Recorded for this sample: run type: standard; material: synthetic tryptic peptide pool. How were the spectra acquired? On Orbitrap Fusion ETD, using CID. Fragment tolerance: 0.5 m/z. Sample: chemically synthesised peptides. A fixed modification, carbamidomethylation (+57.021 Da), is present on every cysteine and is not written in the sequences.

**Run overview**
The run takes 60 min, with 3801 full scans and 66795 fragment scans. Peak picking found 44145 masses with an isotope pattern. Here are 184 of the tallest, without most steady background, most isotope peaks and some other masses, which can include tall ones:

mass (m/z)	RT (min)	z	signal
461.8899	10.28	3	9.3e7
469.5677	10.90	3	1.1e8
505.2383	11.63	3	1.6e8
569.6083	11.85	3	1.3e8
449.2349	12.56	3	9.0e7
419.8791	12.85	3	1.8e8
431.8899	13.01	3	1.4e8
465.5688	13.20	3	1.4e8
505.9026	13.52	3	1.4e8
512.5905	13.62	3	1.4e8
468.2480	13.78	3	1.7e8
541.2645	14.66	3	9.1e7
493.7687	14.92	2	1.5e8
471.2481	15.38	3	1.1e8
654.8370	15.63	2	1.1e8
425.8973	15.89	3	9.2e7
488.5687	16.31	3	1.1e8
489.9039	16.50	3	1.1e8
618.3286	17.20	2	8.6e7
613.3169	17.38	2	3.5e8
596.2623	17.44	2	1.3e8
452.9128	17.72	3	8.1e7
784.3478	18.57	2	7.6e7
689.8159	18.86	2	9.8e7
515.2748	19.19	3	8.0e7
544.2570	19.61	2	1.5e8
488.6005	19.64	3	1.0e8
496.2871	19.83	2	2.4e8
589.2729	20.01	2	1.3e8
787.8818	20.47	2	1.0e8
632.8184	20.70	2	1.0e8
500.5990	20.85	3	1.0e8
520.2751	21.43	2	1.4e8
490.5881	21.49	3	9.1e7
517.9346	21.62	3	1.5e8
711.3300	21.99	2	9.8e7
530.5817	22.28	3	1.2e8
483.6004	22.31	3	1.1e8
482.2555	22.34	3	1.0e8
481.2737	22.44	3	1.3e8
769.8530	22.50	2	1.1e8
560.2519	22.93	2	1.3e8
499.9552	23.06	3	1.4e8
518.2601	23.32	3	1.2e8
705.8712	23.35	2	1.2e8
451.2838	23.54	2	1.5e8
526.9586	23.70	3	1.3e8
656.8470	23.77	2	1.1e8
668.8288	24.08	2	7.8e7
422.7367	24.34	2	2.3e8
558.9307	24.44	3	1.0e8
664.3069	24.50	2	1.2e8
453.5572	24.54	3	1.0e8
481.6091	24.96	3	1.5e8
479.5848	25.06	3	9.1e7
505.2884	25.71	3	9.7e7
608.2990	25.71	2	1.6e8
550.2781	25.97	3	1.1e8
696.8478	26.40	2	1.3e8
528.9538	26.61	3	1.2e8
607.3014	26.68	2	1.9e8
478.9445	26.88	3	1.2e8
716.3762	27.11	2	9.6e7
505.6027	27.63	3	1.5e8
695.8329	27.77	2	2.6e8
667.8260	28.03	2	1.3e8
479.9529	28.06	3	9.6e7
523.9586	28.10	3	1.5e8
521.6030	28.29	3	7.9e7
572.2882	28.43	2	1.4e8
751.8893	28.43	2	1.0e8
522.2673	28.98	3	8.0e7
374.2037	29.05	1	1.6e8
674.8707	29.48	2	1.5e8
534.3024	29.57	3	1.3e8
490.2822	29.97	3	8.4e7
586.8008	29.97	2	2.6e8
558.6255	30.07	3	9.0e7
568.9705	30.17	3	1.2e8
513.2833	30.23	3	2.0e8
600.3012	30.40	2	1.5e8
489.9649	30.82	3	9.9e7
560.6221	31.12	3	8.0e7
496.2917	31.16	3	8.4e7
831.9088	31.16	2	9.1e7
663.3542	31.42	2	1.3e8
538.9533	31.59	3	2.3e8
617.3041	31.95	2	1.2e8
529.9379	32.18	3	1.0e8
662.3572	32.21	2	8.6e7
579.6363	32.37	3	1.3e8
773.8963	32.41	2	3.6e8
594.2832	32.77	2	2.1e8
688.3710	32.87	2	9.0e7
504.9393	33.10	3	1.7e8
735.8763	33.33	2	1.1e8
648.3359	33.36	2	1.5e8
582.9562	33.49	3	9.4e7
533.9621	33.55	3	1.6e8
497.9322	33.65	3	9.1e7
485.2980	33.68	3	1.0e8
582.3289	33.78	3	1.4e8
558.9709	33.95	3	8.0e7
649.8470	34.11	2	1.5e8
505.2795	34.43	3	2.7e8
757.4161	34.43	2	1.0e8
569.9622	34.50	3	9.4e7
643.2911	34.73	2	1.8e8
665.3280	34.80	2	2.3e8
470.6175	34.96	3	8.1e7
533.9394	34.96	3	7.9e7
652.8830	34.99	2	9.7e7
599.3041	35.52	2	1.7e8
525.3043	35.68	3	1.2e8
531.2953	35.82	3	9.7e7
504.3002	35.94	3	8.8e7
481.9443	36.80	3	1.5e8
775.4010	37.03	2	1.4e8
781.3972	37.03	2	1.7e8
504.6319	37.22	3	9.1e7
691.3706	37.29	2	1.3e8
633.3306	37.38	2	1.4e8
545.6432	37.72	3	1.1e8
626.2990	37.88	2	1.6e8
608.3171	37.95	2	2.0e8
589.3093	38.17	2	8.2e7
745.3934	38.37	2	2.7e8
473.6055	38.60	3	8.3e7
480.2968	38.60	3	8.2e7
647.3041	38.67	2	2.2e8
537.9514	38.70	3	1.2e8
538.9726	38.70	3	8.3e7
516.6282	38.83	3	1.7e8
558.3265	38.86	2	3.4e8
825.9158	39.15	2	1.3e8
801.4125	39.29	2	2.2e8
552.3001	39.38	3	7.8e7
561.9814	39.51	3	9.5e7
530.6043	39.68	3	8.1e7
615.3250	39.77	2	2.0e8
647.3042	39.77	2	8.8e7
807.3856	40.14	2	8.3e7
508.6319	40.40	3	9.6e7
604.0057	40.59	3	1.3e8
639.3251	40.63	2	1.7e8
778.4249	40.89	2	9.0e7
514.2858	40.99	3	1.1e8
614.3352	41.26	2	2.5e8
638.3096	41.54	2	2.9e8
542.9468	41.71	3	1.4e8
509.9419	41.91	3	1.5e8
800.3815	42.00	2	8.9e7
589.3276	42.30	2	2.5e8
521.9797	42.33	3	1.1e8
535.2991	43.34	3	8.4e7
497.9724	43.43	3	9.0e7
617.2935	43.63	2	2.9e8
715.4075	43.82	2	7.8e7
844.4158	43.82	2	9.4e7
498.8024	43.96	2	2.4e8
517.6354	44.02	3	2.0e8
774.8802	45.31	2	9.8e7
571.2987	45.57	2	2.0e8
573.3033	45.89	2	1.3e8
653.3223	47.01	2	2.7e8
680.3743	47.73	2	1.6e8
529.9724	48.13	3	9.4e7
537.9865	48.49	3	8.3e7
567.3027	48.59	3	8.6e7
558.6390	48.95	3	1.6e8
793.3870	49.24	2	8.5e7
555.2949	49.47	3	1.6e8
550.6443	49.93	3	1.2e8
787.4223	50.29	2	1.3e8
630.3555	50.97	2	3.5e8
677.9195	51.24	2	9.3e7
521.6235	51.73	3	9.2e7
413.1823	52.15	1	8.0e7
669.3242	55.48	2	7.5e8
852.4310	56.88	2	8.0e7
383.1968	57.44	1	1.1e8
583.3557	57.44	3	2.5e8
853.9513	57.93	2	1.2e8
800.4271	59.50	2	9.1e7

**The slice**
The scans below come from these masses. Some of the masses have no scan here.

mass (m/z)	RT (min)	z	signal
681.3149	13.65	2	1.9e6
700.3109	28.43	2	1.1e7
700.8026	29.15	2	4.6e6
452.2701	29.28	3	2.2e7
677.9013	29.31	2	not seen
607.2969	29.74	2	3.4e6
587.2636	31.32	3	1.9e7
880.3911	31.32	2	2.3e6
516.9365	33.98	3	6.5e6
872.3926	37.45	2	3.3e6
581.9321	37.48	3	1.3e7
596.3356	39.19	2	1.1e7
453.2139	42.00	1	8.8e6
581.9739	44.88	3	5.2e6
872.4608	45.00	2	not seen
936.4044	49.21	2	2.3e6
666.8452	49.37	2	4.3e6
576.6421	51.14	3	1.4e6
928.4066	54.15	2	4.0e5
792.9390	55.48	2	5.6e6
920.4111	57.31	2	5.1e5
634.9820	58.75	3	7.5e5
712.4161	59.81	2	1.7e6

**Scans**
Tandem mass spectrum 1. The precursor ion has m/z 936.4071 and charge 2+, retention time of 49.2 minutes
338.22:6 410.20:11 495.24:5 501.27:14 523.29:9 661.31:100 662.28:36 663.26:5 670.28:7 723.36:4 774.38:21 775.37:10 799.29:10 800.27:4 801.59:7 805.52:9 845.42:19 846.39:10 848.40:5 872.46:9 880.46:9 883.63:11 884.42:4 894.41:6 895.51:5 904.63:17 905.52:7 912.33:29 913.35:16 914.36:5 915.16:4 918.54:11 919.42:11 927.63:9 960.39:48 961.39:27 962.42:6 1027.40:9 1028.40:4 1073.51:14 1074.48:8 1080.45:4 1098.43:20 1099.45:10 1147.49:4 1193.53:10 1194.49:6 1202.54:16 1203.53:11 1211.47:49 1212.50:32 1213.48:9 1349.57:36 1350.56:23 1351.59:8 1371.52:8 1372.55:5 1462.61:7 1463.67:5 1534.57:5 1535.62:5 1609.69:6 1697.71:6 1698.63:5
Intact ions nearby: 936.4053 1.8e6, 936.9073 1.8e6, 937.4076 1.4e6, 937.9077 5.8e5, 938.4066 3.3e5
Matches: {"DM[+15.9949]FIM[+15.9949]EIDAICYYR": 0.99}
Peak identities:
661.31 y4
1211.47 b10
960.39 y7
1349.57 y10
662.28 y4 13C
1212.50 b10 13C
912.33 b7
961.39 y7 13C
1350.56 y10 13C
774.38 y5
1098.43 b9
845.42 y6
1202.54 y9
913.35 b7 13C
1073.51 y8
501.27 y3
410.20 b3
1203.53 y9 13C
846.39 y6 13C
1099.45 b9 13C
775.37 y5 13C
799.29 b6
1193.53 b10-H2O
805.52 y12^2+
523.29 b4
927.63 prec-H2O^2+
1027.40 b8
1371.52 b11
1074.48 y8 13C
670.28 b5
1462.61 y11
894.41 b7-H2O
338.22 y2
1194.49 b10-H2O 13C
1609.69 y12
1697.71 b13
1372.55 b11 13C
1463.67 y11 13C
495.24 a4
1698.63 b13 13C
1535.62 b12 13C
895.51 b7-H2O 13C
1534.57 b12
1080.45 b9-H2O
1028.40 b8 13C
800.27 b6 13C

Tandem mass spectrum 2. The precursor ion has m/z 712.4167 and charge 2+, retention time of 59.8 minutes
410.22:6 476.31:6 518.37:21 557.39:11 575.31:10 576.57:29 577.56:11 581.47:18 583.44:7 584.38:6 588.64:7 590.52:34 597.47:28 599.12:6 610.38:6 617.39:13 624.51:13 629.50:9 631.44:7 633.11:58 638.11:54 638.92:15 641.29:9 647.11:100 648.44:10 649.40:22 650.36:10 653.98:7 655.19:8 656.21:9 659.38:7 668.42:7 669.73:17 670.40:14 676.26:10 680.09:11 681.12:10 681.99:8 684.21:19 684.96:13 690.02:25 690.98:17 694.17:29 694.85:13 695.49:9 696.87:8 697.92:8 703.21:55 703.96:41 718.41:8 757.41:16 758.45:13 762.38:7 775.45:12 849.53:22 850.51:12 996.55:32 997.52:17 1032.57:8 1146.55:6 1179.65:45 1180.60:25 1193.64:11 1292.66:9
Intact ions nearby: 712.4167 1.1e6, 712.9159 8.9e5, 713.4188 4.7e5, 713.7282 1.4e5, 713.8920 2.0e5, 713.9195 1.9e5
Matches: {"VNTLFSIKEFIL": 0.99}
Peak identities:
647.11 b11^2+
703.21 prec-H2O^2+
1179.65 b10
590.52 b10^2+
996.55 y8
1180.60 b10 13C
649.40 y5
849.53 y7
997.52 y8 13C
757.41 b7-H2O
775.45 b7
850.51 y7 13C
557.39 b5-H2O
1193.64 y10-NH3
650.36 y5 13C
575.31 b5
1292.66 b11
1032.57 b9
762.38 y6
653.98 y11-H2O^2+
631.44 y5-H2O
410.22 b4-H2O

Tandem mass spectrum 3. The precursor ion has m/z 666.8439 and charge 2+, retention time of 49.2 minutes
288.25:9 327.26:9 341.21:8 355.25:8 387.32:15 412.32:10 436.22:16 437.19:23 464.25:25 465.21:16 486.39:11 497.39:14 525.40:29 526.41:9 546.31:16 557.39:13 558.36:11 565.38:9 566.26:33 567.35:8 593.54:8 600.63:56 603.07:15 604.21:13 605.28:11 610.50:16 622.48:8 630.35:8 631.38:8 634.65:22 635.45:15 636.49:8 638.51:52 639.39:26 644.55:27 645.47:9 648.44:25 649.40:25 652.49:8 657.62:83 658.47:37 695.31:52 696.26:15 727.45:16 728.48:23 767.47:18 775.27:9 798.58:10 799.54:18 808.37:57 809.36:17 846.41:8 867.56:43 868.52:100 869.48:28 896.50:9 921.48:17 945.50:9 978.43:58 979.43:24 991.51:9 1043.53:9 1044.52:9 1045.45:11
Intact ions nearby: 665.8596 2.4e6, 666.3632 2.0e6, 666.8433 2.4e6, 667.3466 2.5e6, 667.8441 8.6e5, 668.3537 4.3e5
Matches: {"AGLLGLLEEM[+15.9949]RD": 0.99}
Peak identities:
657.62 prec-H2O^2+
978.43 y8
808.37 y6
600.63 b11^2+
638.51 b7
695.31 y5
566.26 y4
525.40 b6
639.39 b7 13C
979.43 y8 13C
437.19 y3
767.47 b8
921.48 y7
809.36 y6 13C
546.31 y9^2+
603.07 y10^2+
696.26 y5 13C
412.32 b5
526.41 b6 13C
896.50 b9
327.26 a4
1043.53 b10
355.25 b4
567.35 y4 13C
631.38 y11^2+
622.48 y11-H2O^2+

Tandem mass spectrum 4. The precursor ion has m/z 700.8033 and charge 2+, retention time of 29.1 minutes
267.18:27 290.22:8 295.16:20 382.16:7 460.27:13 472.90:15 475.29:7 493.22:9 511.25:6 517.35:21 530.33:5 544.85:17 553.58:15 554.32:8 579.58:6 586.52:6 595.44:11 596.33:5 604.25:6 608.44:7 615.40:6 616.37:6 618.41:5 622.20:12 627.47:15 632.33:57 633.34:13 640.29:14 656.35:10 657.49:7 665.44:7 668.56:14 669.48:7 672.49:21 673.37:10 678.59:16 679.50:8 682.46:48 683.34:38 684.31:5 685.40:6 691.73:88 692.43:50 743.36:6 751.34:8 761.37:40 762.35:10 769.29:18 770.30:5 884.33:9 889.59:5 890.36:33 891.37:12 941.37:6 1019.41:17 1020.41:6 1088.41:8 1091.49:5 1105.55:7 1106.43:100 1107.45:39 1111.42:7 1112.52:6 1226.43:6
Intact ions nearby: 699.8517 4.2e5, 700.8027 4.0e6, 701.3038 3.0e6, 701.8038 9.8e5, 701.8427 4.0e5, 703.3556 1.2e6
Matches: {"FFSEEEN[+0.9840]GGIDR": 0.99}
Peak identities:
1106.43 y10
691.73 prec-H2O^2+
632.33 y6
761.37 y7
1107.45 y10 13C
890.36 y8
267.18 a2
517.35 y5
295.16 b2
769.29 b6
1019.41 y9
544.85 y10-H2O^2+
627.47 y11^2+
640.29 b5
460.27 y4
633.34 y6 13C
622.20 b5-H2O
891.37 y8 13C
762.35 y7 13C
884.33 b7
493.22 b4-H2O
1088.41 y10-H2O
751.34 b6-H2O
290.22 y2
382.16 b3
1111.42 b10
511.25 b4
1112.52 b10 13C
1226.43 b11
743.36 y7-H2O
1020.41 y9 13C
941.37 b8
770.30 b6 13C

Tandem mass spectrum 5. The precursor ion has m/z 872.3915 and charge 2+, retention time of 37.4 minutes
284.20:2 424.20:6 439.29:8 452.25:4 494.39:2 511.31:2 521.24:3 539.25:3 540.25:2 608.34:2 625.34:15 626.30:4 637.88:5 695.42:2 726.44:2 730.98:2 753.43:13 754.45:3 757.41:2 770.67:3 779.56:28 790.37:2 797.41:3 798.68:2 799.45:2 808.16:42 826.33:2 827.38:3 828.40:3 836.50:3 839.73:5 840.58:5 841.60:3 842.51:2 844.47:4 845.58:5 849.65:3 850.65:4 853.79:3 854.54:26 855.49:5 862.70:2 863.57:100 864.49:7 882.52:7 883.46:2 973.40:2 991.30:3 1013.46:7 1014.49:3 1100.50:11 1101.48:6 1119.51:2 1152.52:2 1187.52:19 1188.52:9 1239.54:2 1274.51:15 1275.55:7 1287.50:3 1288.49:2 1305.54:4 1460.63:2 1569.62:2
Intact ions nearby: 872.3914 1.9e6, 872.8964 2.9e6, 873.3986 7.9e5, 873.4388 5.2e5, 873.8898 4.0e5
Matches: {"EGPWSSSMEKWYTR": 0.99}
Peak identities:
863.57 prec-H2O^2+
808.16 y13^2+
779.56 y12^2+
1187.52 y9
1274.51 y10
625.34 y4
753.43 y5
1100.50 y8
1188.52 y9 13C
439.29 y3
1013.46 y7
882.52 y6
1275.55 y10 13C
637.88 y10^2+
844.47 b8-H2O
452.25 b4-H2O
1305.54 b11
1287.50 b11-H2O
754.45 y5 13C
539.25 b5-H2O
991.30 b9
1014.49 y7 13C
1460.63 y11
883.46 y6 13C
730.98 y11^2+
1119.51 b10
973.40 b9-H2O
1569.62 b13

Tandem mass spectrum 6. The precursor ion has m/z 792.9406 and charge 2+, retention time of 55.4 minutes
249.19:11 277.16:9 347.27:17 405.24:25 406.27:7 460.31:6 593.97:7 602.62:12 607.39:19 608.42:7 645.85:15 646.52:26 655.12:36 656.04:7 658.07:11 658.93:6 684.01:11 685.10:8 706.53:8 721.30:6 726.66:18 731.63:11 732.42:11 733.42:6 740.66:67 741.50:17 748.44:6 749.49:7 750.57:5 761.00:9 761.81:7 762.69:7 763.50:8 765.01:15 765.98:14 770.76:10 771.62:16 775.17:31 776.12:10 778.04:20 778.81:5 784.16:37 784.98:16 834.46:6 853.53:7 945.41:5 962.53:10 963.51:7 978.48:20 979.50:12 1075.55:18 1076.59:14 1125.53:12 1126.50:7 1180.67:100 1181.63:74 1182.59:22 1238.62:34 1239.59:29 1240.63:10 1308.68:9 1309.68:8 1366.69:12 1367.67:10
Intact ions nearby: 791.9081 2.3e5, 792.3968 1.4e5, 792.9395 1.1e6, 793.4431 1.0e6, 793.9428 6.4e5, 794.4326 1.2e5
Matches: {"YLQPTEFVFLKIS": 0.99}
Peak identities:
1180.67 y10
1181.63 y10 13C
740.66 b12^2+
784.16 prec-H2O^2+
655.12 y11^2+
1238.62 b10
1239.59 b10 13C
405.24 b3
978.48 b8
607.39 y5
347.27 y3
645.85 y11-H2O^2+
1125.53 b9
1366.69 b11
979.50 b8 13C
684.01 b11^2+
732.42 b6
249.19 a2
1367.67 b11 13C
1308.68 y11
277.16 b2
1309.68 y11 13C
706.53 y6
406.27 b3 13C
853.53 y7
608.42 y5 13C
1126.50 b9 13C
460.31 y4
733.42 b6 13C

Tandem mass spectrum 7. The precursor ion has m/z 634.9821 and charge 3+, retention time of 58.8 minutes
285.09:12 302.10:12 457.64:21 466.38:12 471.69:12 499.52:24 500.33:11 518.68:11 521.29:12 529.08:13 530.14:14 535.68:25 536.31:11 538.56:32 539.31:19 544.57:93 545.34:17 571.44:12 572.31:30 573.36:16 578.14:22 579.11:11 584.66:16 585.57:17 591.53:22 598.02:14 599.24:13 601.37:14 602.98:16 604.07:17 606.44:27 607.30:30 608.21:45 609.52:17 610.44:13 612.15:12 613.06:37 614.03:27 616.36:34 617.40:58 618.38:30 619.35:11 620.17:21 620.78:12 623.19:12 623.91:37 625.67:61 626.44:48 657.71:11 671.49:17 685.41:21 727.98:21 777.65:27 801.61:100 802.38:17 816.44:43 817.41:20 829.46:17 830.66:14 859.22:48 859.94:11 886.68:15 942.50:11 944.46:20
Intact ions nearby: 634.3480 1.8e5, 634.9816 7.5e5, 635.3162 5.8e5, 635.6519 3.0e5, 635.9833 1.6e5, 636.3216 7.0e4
Matches: {"WDFIHM[+15.9949]IQMLYYVK": 0.98}
Peak identities:
801.61 y12^2+
544.57 b8^2+
859.22 y13^2+
816.44 y6
572.31 y4
727.98 y11^2+
685.41 y5
817.41 y6 13C
944.46 y7
829.46 b12^2+
671.49 y10^2+
602.98 y9^2+
302.10 b2

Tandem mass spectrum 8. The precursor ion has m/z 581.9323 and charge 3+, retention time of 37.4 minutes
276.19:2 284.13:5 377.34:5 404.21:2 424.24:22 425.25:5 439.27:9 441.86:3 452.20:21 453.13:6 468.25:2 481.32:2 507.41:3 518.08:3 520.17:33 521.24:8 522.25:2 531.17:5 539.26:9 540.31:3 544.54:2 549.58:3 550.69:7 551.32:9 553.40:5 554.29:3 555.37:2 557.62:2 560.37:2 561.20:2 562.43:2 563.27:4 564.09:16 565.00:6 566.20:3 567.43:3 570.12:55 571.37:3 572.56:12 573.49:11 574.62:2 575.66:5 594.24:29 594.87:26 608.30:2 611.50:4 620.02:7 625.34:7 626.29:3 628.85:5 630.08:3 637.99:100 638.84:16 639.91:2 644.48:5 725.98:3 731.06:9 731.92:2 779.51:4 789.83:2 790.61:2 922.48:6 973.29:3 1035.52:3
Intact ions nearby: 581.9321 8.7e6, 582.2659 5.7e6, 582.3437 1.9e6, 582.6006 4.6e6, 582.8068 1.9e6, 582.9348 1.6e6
The same neutral mass as scan 5, at another charge and at about the same time. Shared peaks include scan 5's y3, y4, y10^2+, y11^2+ and y12^2+.
Matches: {"EGPWSSSMEKWYTR": 0.99}
Peak identities:
637.99 y10^2+
520.17 y12^3+
594.24 y9^2+
452.20 b4-H2O
539.26 b5-H2O or y13^3+
439.27 y3
731.06 y11^2+
625.34 y4
453.13 b4-H2O 13C
284.13 b3
779.51 y12^2+
507.41 y7^2+
560.37 b10^2+
276.19 y2

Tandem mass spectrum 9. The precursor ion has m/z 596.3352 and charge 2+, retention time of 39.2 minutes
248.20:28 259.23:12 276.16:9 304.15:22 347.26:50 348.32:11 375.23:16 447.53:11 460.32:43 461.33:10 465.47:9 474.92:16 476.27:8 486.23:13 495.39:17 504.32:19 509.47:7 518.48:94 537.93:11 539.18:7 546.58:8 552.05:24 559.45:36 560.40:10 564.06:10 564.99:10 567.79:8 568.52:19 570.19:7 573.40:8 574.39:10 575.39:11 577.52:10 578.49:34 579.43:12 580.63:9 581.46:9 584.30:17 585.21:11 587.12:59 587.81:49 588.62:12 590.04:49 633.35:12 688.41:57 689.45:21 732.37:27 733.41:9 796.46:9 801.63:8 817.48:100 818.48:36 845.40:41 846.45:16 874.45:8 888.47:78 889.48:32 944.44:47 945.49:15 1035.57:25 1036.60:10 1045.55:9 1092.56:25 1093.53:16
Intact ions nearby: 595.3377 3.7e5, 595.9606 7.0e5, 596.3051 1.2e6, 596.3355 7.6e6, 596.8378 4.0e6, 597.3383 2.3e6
Matches: {"VGFAEEVLVTK": 0.99}
Peak identities:
817.48 y7
518.48 y9^2+
888.47 y8
587.12 prec-H2O^2+
688.41 y6
347.26 y3
944.44 b9
460.32 y4
845.40 b8
818.48 y7 13C
559.45 y5
889.48 y8 13C
248.20 y2
732.37 b7
1035.57 y9
1092.56 y10
304.15 b3
689.45 y6 13C
504.32 b5
846.45 b8 13C
375.23 b4
1093.53 y10 13C
945.49 b9 13C
486.23 b5-H2O
633.35 b6
560.40 y5 13C
1036.60 y9 13C
461.33 y4 13C
1045.55 b10
733.41 b7 13C
276.16 a3
476.27 a5
509.47 y9-H2O^2+

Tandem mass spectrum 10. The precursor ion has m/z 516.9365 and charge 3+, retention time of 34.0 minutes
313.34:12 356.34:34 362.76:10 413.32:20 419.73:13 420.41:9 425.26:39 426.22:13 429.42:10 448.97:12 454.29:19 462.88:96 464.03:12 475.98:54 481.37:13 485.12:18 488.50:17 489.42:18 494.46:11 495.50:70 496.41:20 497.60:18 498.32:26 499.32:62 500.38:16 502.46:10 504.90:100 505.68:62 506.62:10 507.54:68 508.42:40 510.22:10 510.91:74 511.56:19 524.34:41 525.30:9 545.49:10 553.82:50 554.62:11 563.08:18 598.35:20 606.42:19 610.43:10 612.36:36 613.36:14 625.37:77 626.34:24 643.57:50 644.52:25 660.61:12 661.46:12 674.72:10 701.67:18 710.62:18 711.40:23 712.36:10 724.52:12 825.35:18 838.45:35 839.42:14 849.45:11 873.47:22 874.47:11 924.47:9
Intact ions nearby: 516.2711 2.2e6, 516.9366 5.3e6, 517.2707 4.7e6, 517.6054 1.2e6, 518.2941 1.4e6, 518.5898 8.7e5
Matches: no reliable match

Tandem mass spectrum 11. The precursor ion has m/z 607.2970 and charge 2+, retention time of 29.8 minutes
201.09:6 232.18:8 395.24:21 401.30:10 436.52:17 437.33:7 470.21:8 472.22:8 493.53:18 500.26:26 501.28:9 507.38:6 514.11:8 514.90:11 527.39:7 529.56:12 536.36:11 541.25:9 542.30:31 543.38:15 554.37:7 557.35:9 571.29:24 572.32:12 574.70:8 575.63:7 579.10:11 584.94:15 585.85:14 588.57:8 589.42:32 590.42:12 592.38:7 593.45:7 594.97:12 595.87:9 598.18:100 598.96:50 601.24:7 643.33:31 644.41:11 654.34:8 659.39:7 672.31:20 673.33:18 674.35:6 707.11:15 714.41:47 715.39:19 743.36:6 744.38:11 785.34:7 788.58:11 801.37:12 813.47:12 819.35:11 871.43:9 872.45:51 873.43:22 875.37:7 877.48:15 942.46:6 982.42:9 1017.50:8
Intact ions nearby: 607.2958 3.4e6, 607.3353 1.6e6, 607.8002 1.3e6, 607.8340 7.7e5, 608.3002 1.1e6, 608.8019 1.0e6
Matches: {"AAEEVATFYGR": 0.99}
Peak identities:
598.18 prec-H2O^2+
714.41 y6
542.30 y4
643.33 y5
500.26 b5
571.29 b6
395.24 y3
672.31 b7
715.39 y6 13C
543.38 y4 13C
801.37 b8-H2O
813.47 y7
572.32 b6 13C
819.35 b8
644.41 y5 13C
536.36 y9^2+
401.30 b4
982.42 b9
501.28 b5 13C
232.18 y2
654.34 b7-H2O
527.39 y9-H2O^2+
942.46 y8

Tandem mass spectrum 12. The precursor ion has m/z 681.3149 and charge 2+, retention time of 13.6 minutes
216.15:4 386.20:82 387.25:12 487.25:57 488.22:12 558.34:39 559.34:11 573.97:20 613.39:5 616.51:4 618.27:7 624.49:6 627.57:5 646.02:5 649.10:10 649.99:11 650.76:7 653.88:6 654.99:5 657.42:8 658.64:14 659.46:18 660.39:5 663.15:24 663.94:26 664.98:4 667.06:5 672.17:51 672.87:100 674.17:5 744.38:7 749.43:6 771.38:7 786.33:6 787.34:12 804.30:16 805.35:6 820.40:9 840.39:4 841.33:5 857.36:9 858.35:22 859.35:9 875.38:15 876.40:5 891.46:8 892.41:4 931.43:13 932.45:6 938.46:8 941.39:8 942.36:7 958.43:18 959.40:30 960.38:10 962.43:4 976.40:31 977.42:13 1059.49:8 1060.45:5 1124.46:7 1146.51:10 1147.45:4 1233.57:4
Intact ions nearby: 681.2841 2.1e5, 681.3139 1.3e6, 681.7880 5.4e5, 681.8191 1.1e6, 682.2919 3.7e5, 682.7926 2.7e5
Matches: {"NTSQCNVATPNR": 0.99}
Peak identities:
386.20 y3
487.25 y4
672.17 prec-H2O^2+
558.34 y5
976.40 b9
959.40 b9-NH3
858.35 b8-NH3
573.97 y10^2+
958.43 b9-H2O
804.30 b7
875.38 b8
931.43 y8
977.42 b9 13C
387.25 y3 13C
488.22 y4 13C
787.34 b7-NH3
559.34 y5 13C
960.38 b9-NH3 13C
1146.51 y10
859.35 b8-NH3 13C
857.36 b8-H2O
1059.49 y9
657.42 y6
771.38 y7
624.49 y11^2+
932.45 y8 13C
805.35 b7 13C
786.33 b7-H2O
876.40 b8 13C
1060.45 y9 13C
216.15 b2
1147.45 y10 13C

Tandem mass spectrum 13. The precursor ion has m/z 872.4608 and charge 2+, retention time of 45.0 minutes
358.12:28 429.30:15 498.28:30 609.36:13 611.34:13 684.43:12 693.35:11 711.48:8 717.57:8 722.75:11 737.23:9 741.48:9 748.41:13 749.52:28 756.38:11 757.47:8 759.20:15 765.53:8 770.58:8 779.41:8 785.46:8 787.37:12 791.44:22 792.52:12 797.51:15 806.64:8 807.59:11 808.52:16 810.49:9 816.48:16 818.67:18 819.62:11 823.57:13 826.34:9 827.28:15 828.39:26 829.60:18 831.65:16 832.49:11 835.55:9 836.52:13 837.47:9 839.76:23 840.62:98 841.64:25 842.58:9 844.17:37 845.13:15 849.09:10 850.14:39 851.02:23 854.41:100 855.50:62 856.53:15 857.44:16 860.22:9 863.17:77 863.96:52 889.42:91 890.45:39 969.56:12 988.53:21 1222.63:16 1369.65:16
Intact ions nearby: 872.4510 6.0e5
Matches: {"VFKM[+15.9949]SFVPVGFWQR": 0.99}
Peak identities:
889.42 y7
863.17 prec-H2O^2+
890.45 y7 13C
358.12 b3-NH3
749.52 y12^2+
988.53 y8
1369.65 y11
1222.63 y10
609.36 b5
693.35 y5
756.38 b6

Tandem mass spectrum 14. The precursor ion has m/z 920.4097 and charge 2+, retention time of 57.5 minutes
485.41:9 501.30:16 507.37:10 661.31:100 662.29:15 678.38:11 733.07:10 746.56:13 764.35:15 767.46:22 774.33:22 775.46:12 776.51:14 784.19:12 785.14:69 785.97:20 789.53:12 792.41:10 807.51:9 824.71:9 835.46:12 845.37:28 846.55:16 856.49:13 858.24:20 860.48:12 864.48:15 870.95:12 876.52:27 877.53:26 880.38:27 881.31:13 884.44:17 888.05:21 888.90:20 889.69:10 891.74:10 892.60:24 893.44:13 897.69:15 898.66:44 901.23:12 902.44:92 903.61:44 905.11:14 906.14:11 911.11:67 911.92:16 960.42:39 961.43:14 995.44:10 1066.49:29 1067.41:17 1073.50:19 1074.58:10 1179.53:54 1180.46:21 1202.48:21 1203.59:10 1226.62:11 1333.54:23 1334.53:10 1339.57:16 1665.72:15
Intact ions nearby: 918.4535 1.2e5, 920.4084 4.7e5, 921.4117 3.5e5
Relative to scan 1, the neutral mass is about 31.99 Da lighter. Shared peaks include that scan's y3, y4, y5, y6, y7, y8 and y9. Moved by the same mass: scan 1's b7 to 880.38, b8 to 995.44, b9 to 1066.49, b10 to 1179.53, b11 to 1339.57.
Matches: {"DMFIMEIDAICYYR": 0.99}
Peak identities:
661.31 y4
911.11 prec-H2O^2+
1179.53 b10
960.42 y7
1066.49 b9
845.37 y6
880.38 b7
1333.54 y10
774.33 y5
1180.46 b10 13C
1202.48 y9
1073.50 y8
1067.41 b9 13C
846.55 y6 13C
501.30 y3
1339.57 b11
662.29 y4 13C
1665.72 b13
961.43 y7 13C
881.31 b7 13C
775.46 y5 13C
1203.59 y9 13C
995.44 b8
1334.53 y10 13C
1074.58 y8 13C

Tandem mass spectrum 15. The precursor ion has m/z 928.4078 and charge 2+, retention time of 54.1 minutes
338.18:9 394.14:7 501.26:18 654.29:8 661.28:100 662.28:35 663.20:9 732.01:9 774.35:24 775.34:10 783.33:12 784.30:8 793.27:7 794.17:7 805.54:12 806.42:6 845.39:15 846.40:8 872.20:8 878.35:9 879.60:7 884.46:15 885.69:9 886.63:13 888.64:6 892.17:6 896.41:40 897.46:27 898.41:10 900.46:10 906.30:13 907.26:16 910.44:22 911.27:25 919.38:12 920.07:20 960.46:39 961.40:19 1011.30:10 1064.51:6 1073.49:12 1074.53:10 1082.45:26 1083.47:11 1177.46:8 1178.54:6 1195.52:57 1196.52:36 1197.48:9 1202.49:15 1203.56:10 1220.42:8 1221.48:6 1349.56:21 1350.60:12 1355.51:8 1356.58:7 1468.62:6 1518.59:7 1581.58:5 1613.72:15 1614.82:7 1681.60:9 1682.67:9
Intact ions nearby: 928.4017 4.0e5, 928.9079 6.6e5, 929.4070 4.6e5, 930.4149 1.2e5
Relative to scan 1, this peptide measures about 16.00 Da lighter. Shared peaks include scan 1's y4, y5, y6, y7, y8, y9, y10 and y12^2+. Shifted by that mass: scan 1's b3 to 394.14, b5 to 654.29, b6 to 783.33, b7 to 896.41, b8 to 1011.30.
Matches: {"DMFIM[+15.9949]EIDAICYYR": 0.99}
Peak identities:
661.28 y4
1195.52 b10
896.41 b7
960.46 y7
1196.52 b10 13C
662.28 y4 13C
897.46 b7 13C
1082.45 b9
774.35 y5
1349.56 y10
961.40 y7 13C
501.26 y3
845.39 y6
1202.49 y9
805.54 y12^2+
1350.60 y10 13C
919.38 prec-H2O^2+
783.33 b6
1073.49 y8
1083.47 b9 13C
775.34 y5 13C
1203.56 y9 13C
1074.53 y8 13C
1011.30 b8
878.35 b7-H2O
732.01 y11^2+
1681.60 b13
1682.67 b13 13C
338.18 y2
1355.51 b11
1177.46 b10-H2O
654.29 b5
846.40 y6 13C
1518.59 b12
394.14 b3
1356.58 b11 13C
1064.51 b9-H2O

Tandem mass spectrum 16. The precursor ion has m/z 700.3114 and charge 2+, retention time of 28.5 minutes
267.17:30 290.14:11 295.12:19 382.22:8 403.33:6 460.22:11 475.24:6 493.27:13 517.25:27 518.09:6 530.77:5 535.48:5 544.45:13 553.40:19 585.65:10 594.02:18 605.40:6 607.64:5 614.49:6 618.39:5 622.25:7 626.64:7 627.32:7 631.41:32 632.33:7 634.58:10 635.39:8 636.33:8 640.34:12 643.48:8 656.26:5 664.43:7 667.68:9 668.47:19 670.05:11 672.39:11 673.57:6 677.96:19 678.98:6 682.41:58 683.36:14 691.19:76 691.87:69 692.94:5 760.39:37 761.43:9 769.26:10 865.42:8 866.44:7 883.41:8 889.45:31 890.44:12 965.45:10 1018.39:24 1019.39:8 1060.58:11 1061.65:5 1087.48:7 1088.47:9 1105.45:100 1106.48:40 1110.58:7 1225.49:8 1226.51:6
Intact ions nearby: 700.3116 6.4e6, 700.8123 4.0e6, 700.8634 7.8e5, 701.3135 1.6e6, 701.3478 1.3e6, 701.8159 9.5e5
Against scan 4, this peptide measures about 0.98 Da lighter. Shared peaks include that scan's b2, b3, b5, b6, y2, y4 and y5.
Matches: {"FFSEEENGGIDR": 0.99}
Peak identities:
1105.45 y10
691.19 prec-H2O^2+
1106.48 y10 13C
760.39 y7
631.41 y6
889.45 y8
267.17 a2
517.25 y5
1018.39 y9
553.40 y10^2+
295.12 b2
493.27 b4-H2O
640.34 b5
890.44 y8 13C
290.14 y2
460.22 y4
769.26 b6
1088.47 y10-NH3
761.43 y7 13C
865.42 b7-H2O
883.41 b7
1019.39 y9 13C
1225.49 b11
382.22 b3
632.33 y6 13C
1087.48 y10-H2O
622.25 b5-H2O
1110.58 b10
403.33 y3
518.09 y5 13C
1226.51 b11 13C

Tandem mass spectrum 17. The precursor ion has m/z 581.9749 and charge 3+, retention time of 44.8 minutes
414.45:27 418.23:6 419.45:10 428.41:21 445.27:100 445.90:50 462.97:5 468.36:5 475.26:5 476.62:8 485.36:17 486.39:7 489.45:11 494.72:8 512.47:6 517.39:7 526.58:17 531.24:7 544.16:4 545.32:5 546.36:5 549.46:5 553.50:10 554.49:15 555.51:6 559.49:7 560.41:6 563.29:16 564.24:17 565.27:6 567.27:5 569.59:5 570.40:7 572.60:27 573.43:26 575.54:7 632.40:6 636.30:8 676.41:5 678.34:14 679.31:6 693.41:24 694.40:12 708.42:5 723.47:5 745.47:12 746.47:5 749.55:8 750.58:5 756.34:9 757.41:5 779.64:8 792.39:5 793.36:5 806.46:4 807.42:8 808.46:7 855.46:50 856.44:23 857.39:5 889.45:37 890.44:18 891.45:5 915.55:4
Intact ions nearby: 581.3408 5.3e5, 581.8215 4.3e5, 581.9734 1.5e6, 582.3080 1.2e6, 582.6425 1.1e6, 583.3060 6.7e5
Same neutral mass as scan 13, at another charge and at about the same time. The peaks in common include that scan's b6, y5 and y7.
Matches: {"VFKM[+15.9949]SFVPVGFWQR": 0.99}
Peak identities:
445.27 y7^2+
855.46 b7
889.45 y7
693.41 y5
856.44 b7 13C
428.41 b7^2+
890.44 y7 13C
526.58 b9^2+
694.40 y5 13C
419.45 b7-H2O^2+
756.34 b6
636.30 y4
757.41 b6 13C
792.39 y6

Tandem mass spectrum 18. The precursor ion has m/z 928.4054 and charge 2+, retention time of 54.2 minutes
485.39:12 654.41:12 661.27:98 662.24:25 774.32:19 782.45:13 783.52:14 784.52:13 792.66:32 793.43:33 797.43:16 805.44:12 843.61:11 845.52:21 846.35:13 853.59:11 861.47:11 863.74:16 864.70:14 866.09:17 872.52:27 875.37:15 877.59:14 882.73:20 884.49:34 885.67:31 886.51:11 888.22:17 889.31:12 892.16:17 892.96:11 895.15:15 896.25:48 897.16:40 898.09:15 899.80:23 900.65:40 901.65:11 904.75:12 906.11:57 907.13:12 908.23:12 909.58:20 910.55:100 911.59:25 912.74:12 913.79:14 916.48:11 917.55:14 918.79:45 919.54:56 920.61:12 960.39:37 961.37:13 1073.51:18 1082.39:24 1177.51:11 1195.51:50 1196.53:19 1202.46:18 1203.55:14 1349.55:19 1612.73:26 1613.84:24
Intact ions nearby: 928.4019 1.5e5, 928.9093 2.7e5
The same precursor as scan 15 and at about the same time. The peaks in common include scan 15's b10, y4, y5, y7, y8, y9, y10 and y12^2+.
Matches: {"DMFIM[+15.9949]EIDAICYYR": 0.95}
Peak identities:
661.27 y4
919.54 prec-H2O^2+
1195.51 b10
896.25 b7
960.39 y7
662.24 y4 13C
1082.39 b9
774.32 y5
1196.53 b10 13C
1349.55 y10
1202.46 y9
1073.51 y8
1203.55 y9 13C
961.37 y7 13C
805.44 y12^2+
1177.51 b10-H2O

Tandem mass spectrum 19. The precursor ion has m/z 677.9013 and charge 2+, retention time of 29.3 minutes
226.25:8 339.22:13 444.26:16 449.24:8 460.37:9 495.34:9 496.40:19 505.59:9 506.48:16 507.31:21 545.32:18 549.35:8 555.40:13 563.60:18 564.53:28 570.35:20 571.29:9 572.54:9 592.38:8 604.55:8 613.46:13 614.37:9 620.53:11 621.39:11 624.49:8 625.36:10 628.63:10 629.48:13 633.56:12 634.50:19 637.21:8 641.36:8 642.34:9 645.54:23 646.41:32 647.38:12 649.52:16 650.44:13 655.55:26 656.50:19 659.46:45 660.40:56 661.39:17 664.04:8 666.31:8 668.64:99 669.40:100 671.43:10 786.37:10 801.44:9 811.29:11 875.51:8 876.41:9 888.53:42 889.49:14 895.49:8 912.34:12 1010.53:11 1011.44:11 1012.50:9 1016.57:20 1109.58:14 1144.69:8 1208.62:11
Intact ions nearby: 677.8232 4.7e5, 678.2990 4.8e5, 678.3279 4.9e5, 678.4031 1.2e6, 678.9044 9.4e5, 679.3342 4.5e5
Matches: {"PLQKSEIVDVVK": 0.99}
Peak identities:
668.64 prec-H2O^2+
888.53 y8
1016.57 y9
1109.58 b10
889.49 y8 13C
339.22 b3
629.48 y11^2+
1010.53 b9
1208.62 b11
460.37 y4
801.44 y7
895.49 b8
666.31 b6-NH3
449.24 b4-H2O
1144.69 y10

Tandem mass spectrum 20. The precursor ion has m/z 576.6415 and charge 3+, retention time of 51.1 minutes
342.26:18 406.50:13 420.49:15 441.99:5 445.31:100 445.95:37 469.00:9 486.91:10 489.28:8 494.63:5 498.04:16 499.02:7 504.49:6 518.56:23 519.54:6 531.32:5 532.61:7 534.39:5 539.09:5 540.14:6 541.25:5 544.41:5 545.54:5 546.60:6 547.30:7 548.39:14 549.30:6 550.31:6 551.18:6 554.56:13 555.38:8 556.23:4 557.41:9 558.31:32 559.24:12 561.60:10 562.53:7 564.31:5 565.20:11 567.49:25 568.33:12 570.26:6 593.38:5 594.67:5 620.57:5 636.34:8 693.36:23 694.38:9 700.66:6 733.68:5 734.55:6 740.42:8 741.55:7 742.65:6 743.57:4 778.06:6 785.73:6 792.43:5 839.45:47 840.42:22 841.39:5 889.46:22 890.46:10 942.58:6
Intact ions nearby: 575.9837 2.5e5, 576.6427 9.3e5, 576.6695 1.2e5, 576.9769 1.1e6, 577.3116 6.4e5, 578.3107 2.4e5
Compared with scan 17, the neutral mass is about 16.00 Da lighter. Shared peaks include scan 17's y4, y5, y6, y7 and y7^2+. Shifted by that mass, divided by the ion's charge: scan 17's b6 to 740.42, b7 to 839.45, b7^2+ to 420.49, b9^2+ to 518.56.
Matches: {"VFKMSFVPVGFWQR": 0.99}
Peak identities:
445.31 y7^2+
839.45 b7
693.36 y5
518.56 b9^2+
840.42 b7 13C
889.46 y7
420.49 b7^2+
890.46 y7 13C
694.38 y5 13C
469.00 b8^2+
489.28 y3
636.34 y4
740.42 b6
593.38 b5
792.43 y6

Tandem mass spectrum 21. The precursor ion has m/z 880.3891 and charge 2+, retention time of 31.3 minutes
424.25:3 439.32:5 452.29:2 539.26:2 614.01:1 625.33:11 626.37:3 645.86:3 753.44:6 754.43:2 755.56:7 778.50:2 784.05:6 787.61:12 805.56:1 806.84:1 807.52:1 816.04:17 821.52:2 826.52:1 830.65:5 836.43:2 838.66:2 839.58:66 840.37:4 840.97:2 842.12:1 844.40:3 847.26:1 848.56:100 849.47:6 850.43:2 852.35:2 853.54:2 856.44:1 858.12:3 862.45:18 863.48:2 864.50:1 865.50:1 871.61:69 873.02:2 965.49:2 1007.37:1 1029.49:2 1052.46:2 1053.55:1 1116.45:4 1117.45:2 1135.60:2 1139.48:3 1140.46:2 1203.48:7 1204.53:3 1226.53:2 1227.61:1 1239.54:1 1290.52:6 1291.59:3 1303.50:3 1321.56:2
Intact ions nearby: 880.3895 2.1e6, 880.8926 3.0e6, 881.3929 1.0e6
Against scan 8, this peptide measures about 15.99 Da heavier. The peaks in common include that scan's y3 and y4. Moved by the same mass, divided by the ion's charge: that scan's y10^2+ to 645.86, y12^2+ to 787.61.
Matches: {"EGPWSSSM[+15.9949]EKWYTR": 0.99}
Peak identities:
871.61 prec-H2O^2+
816.04 y13^2+
787.61 y12^2+
625.33 y4
1203.48 y9
753.44 y5
1290.52 y10
439.32 y3
1116.45 y8
645.86 y10^2+
1204.53 y9 13C
1291.59 y10 13C
1303.50 b11-H2O
754.43 y5 13C

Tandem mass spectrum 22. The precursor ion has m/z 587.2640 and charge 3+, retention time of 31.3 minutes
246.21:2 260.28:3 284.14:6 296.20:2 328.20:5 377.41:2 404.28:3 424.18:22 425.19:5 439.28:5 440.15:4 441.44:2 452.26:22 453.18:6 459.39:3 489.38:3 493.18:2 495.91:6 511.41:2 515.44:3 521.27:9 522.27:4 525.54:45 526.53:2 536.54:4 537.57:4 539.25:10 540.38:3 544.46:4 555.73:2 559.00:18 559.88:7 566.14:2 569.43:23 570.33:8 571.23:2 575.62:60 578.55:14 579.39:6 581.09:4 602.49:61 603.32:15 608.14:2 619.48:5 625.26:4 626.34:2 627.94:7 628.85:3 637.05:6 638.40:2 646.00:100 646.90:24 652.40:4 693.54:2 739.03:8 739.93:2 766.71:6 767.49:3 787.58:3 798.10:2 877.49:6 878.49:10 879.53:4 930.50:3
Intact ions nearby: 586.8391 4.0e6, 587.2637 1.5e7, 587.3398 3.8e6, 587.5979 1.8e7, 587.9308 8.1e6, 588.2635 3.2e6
Same neutral mass as scan 21, in a different charge state and at about the same time. Recurring here: that scan's y3, y4, y10^2+ and y12^2+.
Matches: {"EGPWSSSM[+15.9949]EKWYTR": 0.99}
Peak identities:
646.00 y10^2+
602.49 y9^2+
525.54 y12^3+
452.26 b4-H2O
559.00 y8^2+
539.25 b5-H2O
878.49 b8
739.03 y11^2+
453.18 b4-H2O 13C
284.14 b3
439.28 y3
625.26 y4
879.53 b8 13C
515.44 y7^2+
787.58 y12^2+
540.38 b5-H2O 13C
626.34 y4 13C

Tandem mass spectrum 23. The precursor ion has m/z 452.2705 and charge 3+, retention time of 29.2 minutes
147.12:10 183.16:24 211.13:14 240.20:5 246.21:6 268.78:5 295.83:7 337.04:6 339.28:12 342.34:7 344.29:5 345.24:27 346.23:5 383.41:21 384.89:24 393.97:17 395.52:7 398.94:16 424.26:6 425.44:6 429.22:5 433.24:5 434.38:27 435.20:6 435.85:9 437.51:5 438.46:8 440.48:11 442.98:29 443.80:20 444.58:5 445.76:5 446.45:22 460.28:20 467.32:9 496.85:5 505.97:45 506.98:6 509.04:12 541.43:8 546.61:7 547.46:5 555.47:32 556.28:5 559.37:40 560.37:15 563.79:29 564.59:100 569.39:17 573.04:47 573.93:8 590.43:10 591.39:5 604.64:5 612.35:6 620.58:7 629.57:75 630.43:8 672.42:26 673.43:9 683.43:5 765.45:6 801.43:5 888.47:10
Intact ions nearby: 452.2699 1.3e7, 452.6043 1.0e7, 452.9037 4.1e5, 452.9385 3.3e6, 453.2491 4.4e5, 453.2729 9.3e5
The same neutral mass as scan 19, at another charge and at about the same time. Recurring here: scan 19's b3, y4, y7, y8 and y11^2+.
Matches: {"PLQKSEIVDVVK": 0.99}
Peak identities:
629.57 y11^2+
573.04 y10^2+
505.97 b9^2+
559.37 y5
555.47 b10^2+
563.79 y10-H2O^2+
345.24 y3
672.42 y6
183.16 a2
446.45 prec-H2O^3+
460.28 y4
398.94 b7^2+
560.37 y5 13C
211.13 b2
509.04 y9^2+
339.28 b3
888.47 y8
147.12 y1
467.32 b4
673.43 y6 13C
435.85 y8-H2O^2+
541.43 y5-H2O
342.34 b6^2+
246.21 y2
801.43 y7
683.43 b6

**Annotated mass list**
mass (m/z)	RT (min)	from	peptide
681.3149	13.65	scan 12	NTSQCNVATPNR
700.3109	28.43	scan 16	FFSEEENGGIDR
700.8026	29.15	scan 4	FFSEEEN[+0.9840]GGIDR
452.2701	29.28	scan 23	PLQKSEIVDVVK
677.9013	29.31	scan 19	PLQKSEIVDVVK
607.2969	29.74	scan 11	AAEEVATFYGR
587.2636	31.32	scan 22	EGPWSSSM[+15.9949]EKWYTR
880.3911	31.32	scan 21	EGPWSSSM[+15.9949]EKWYTR
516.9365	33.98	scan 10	no label
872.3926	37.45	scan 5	EGPWSSSMEKWYTR
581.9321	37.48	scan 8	EGPWSSSMEKWYTR
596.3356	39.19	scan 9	VGFAEEVLVTK
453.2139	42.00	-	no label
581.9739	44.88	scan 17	VFKM[+15.9949]SFVPVGFWQR
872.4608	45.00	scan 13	VFKM[+15.9949]SFVPVGFWQR
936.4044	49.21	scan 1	DM[+15.9949]FIM[+15.9949]EIDAICYYR
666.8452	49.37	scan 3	AGLLGLLEEM[+15.9949]RD
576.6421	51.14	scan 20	VFKMSFVPVGFWQR
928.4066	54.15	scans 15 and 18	DMFIM[+15.9949]EIDAICYYR
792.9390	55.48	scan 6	YLQPTEFVFLKIS
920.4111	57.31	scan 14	DMFIMEIDAICYYR
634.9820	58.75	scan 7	WDFIHM[+15.9949]IQMLYYVK
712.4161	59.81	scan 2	VNTLFSIKEFIL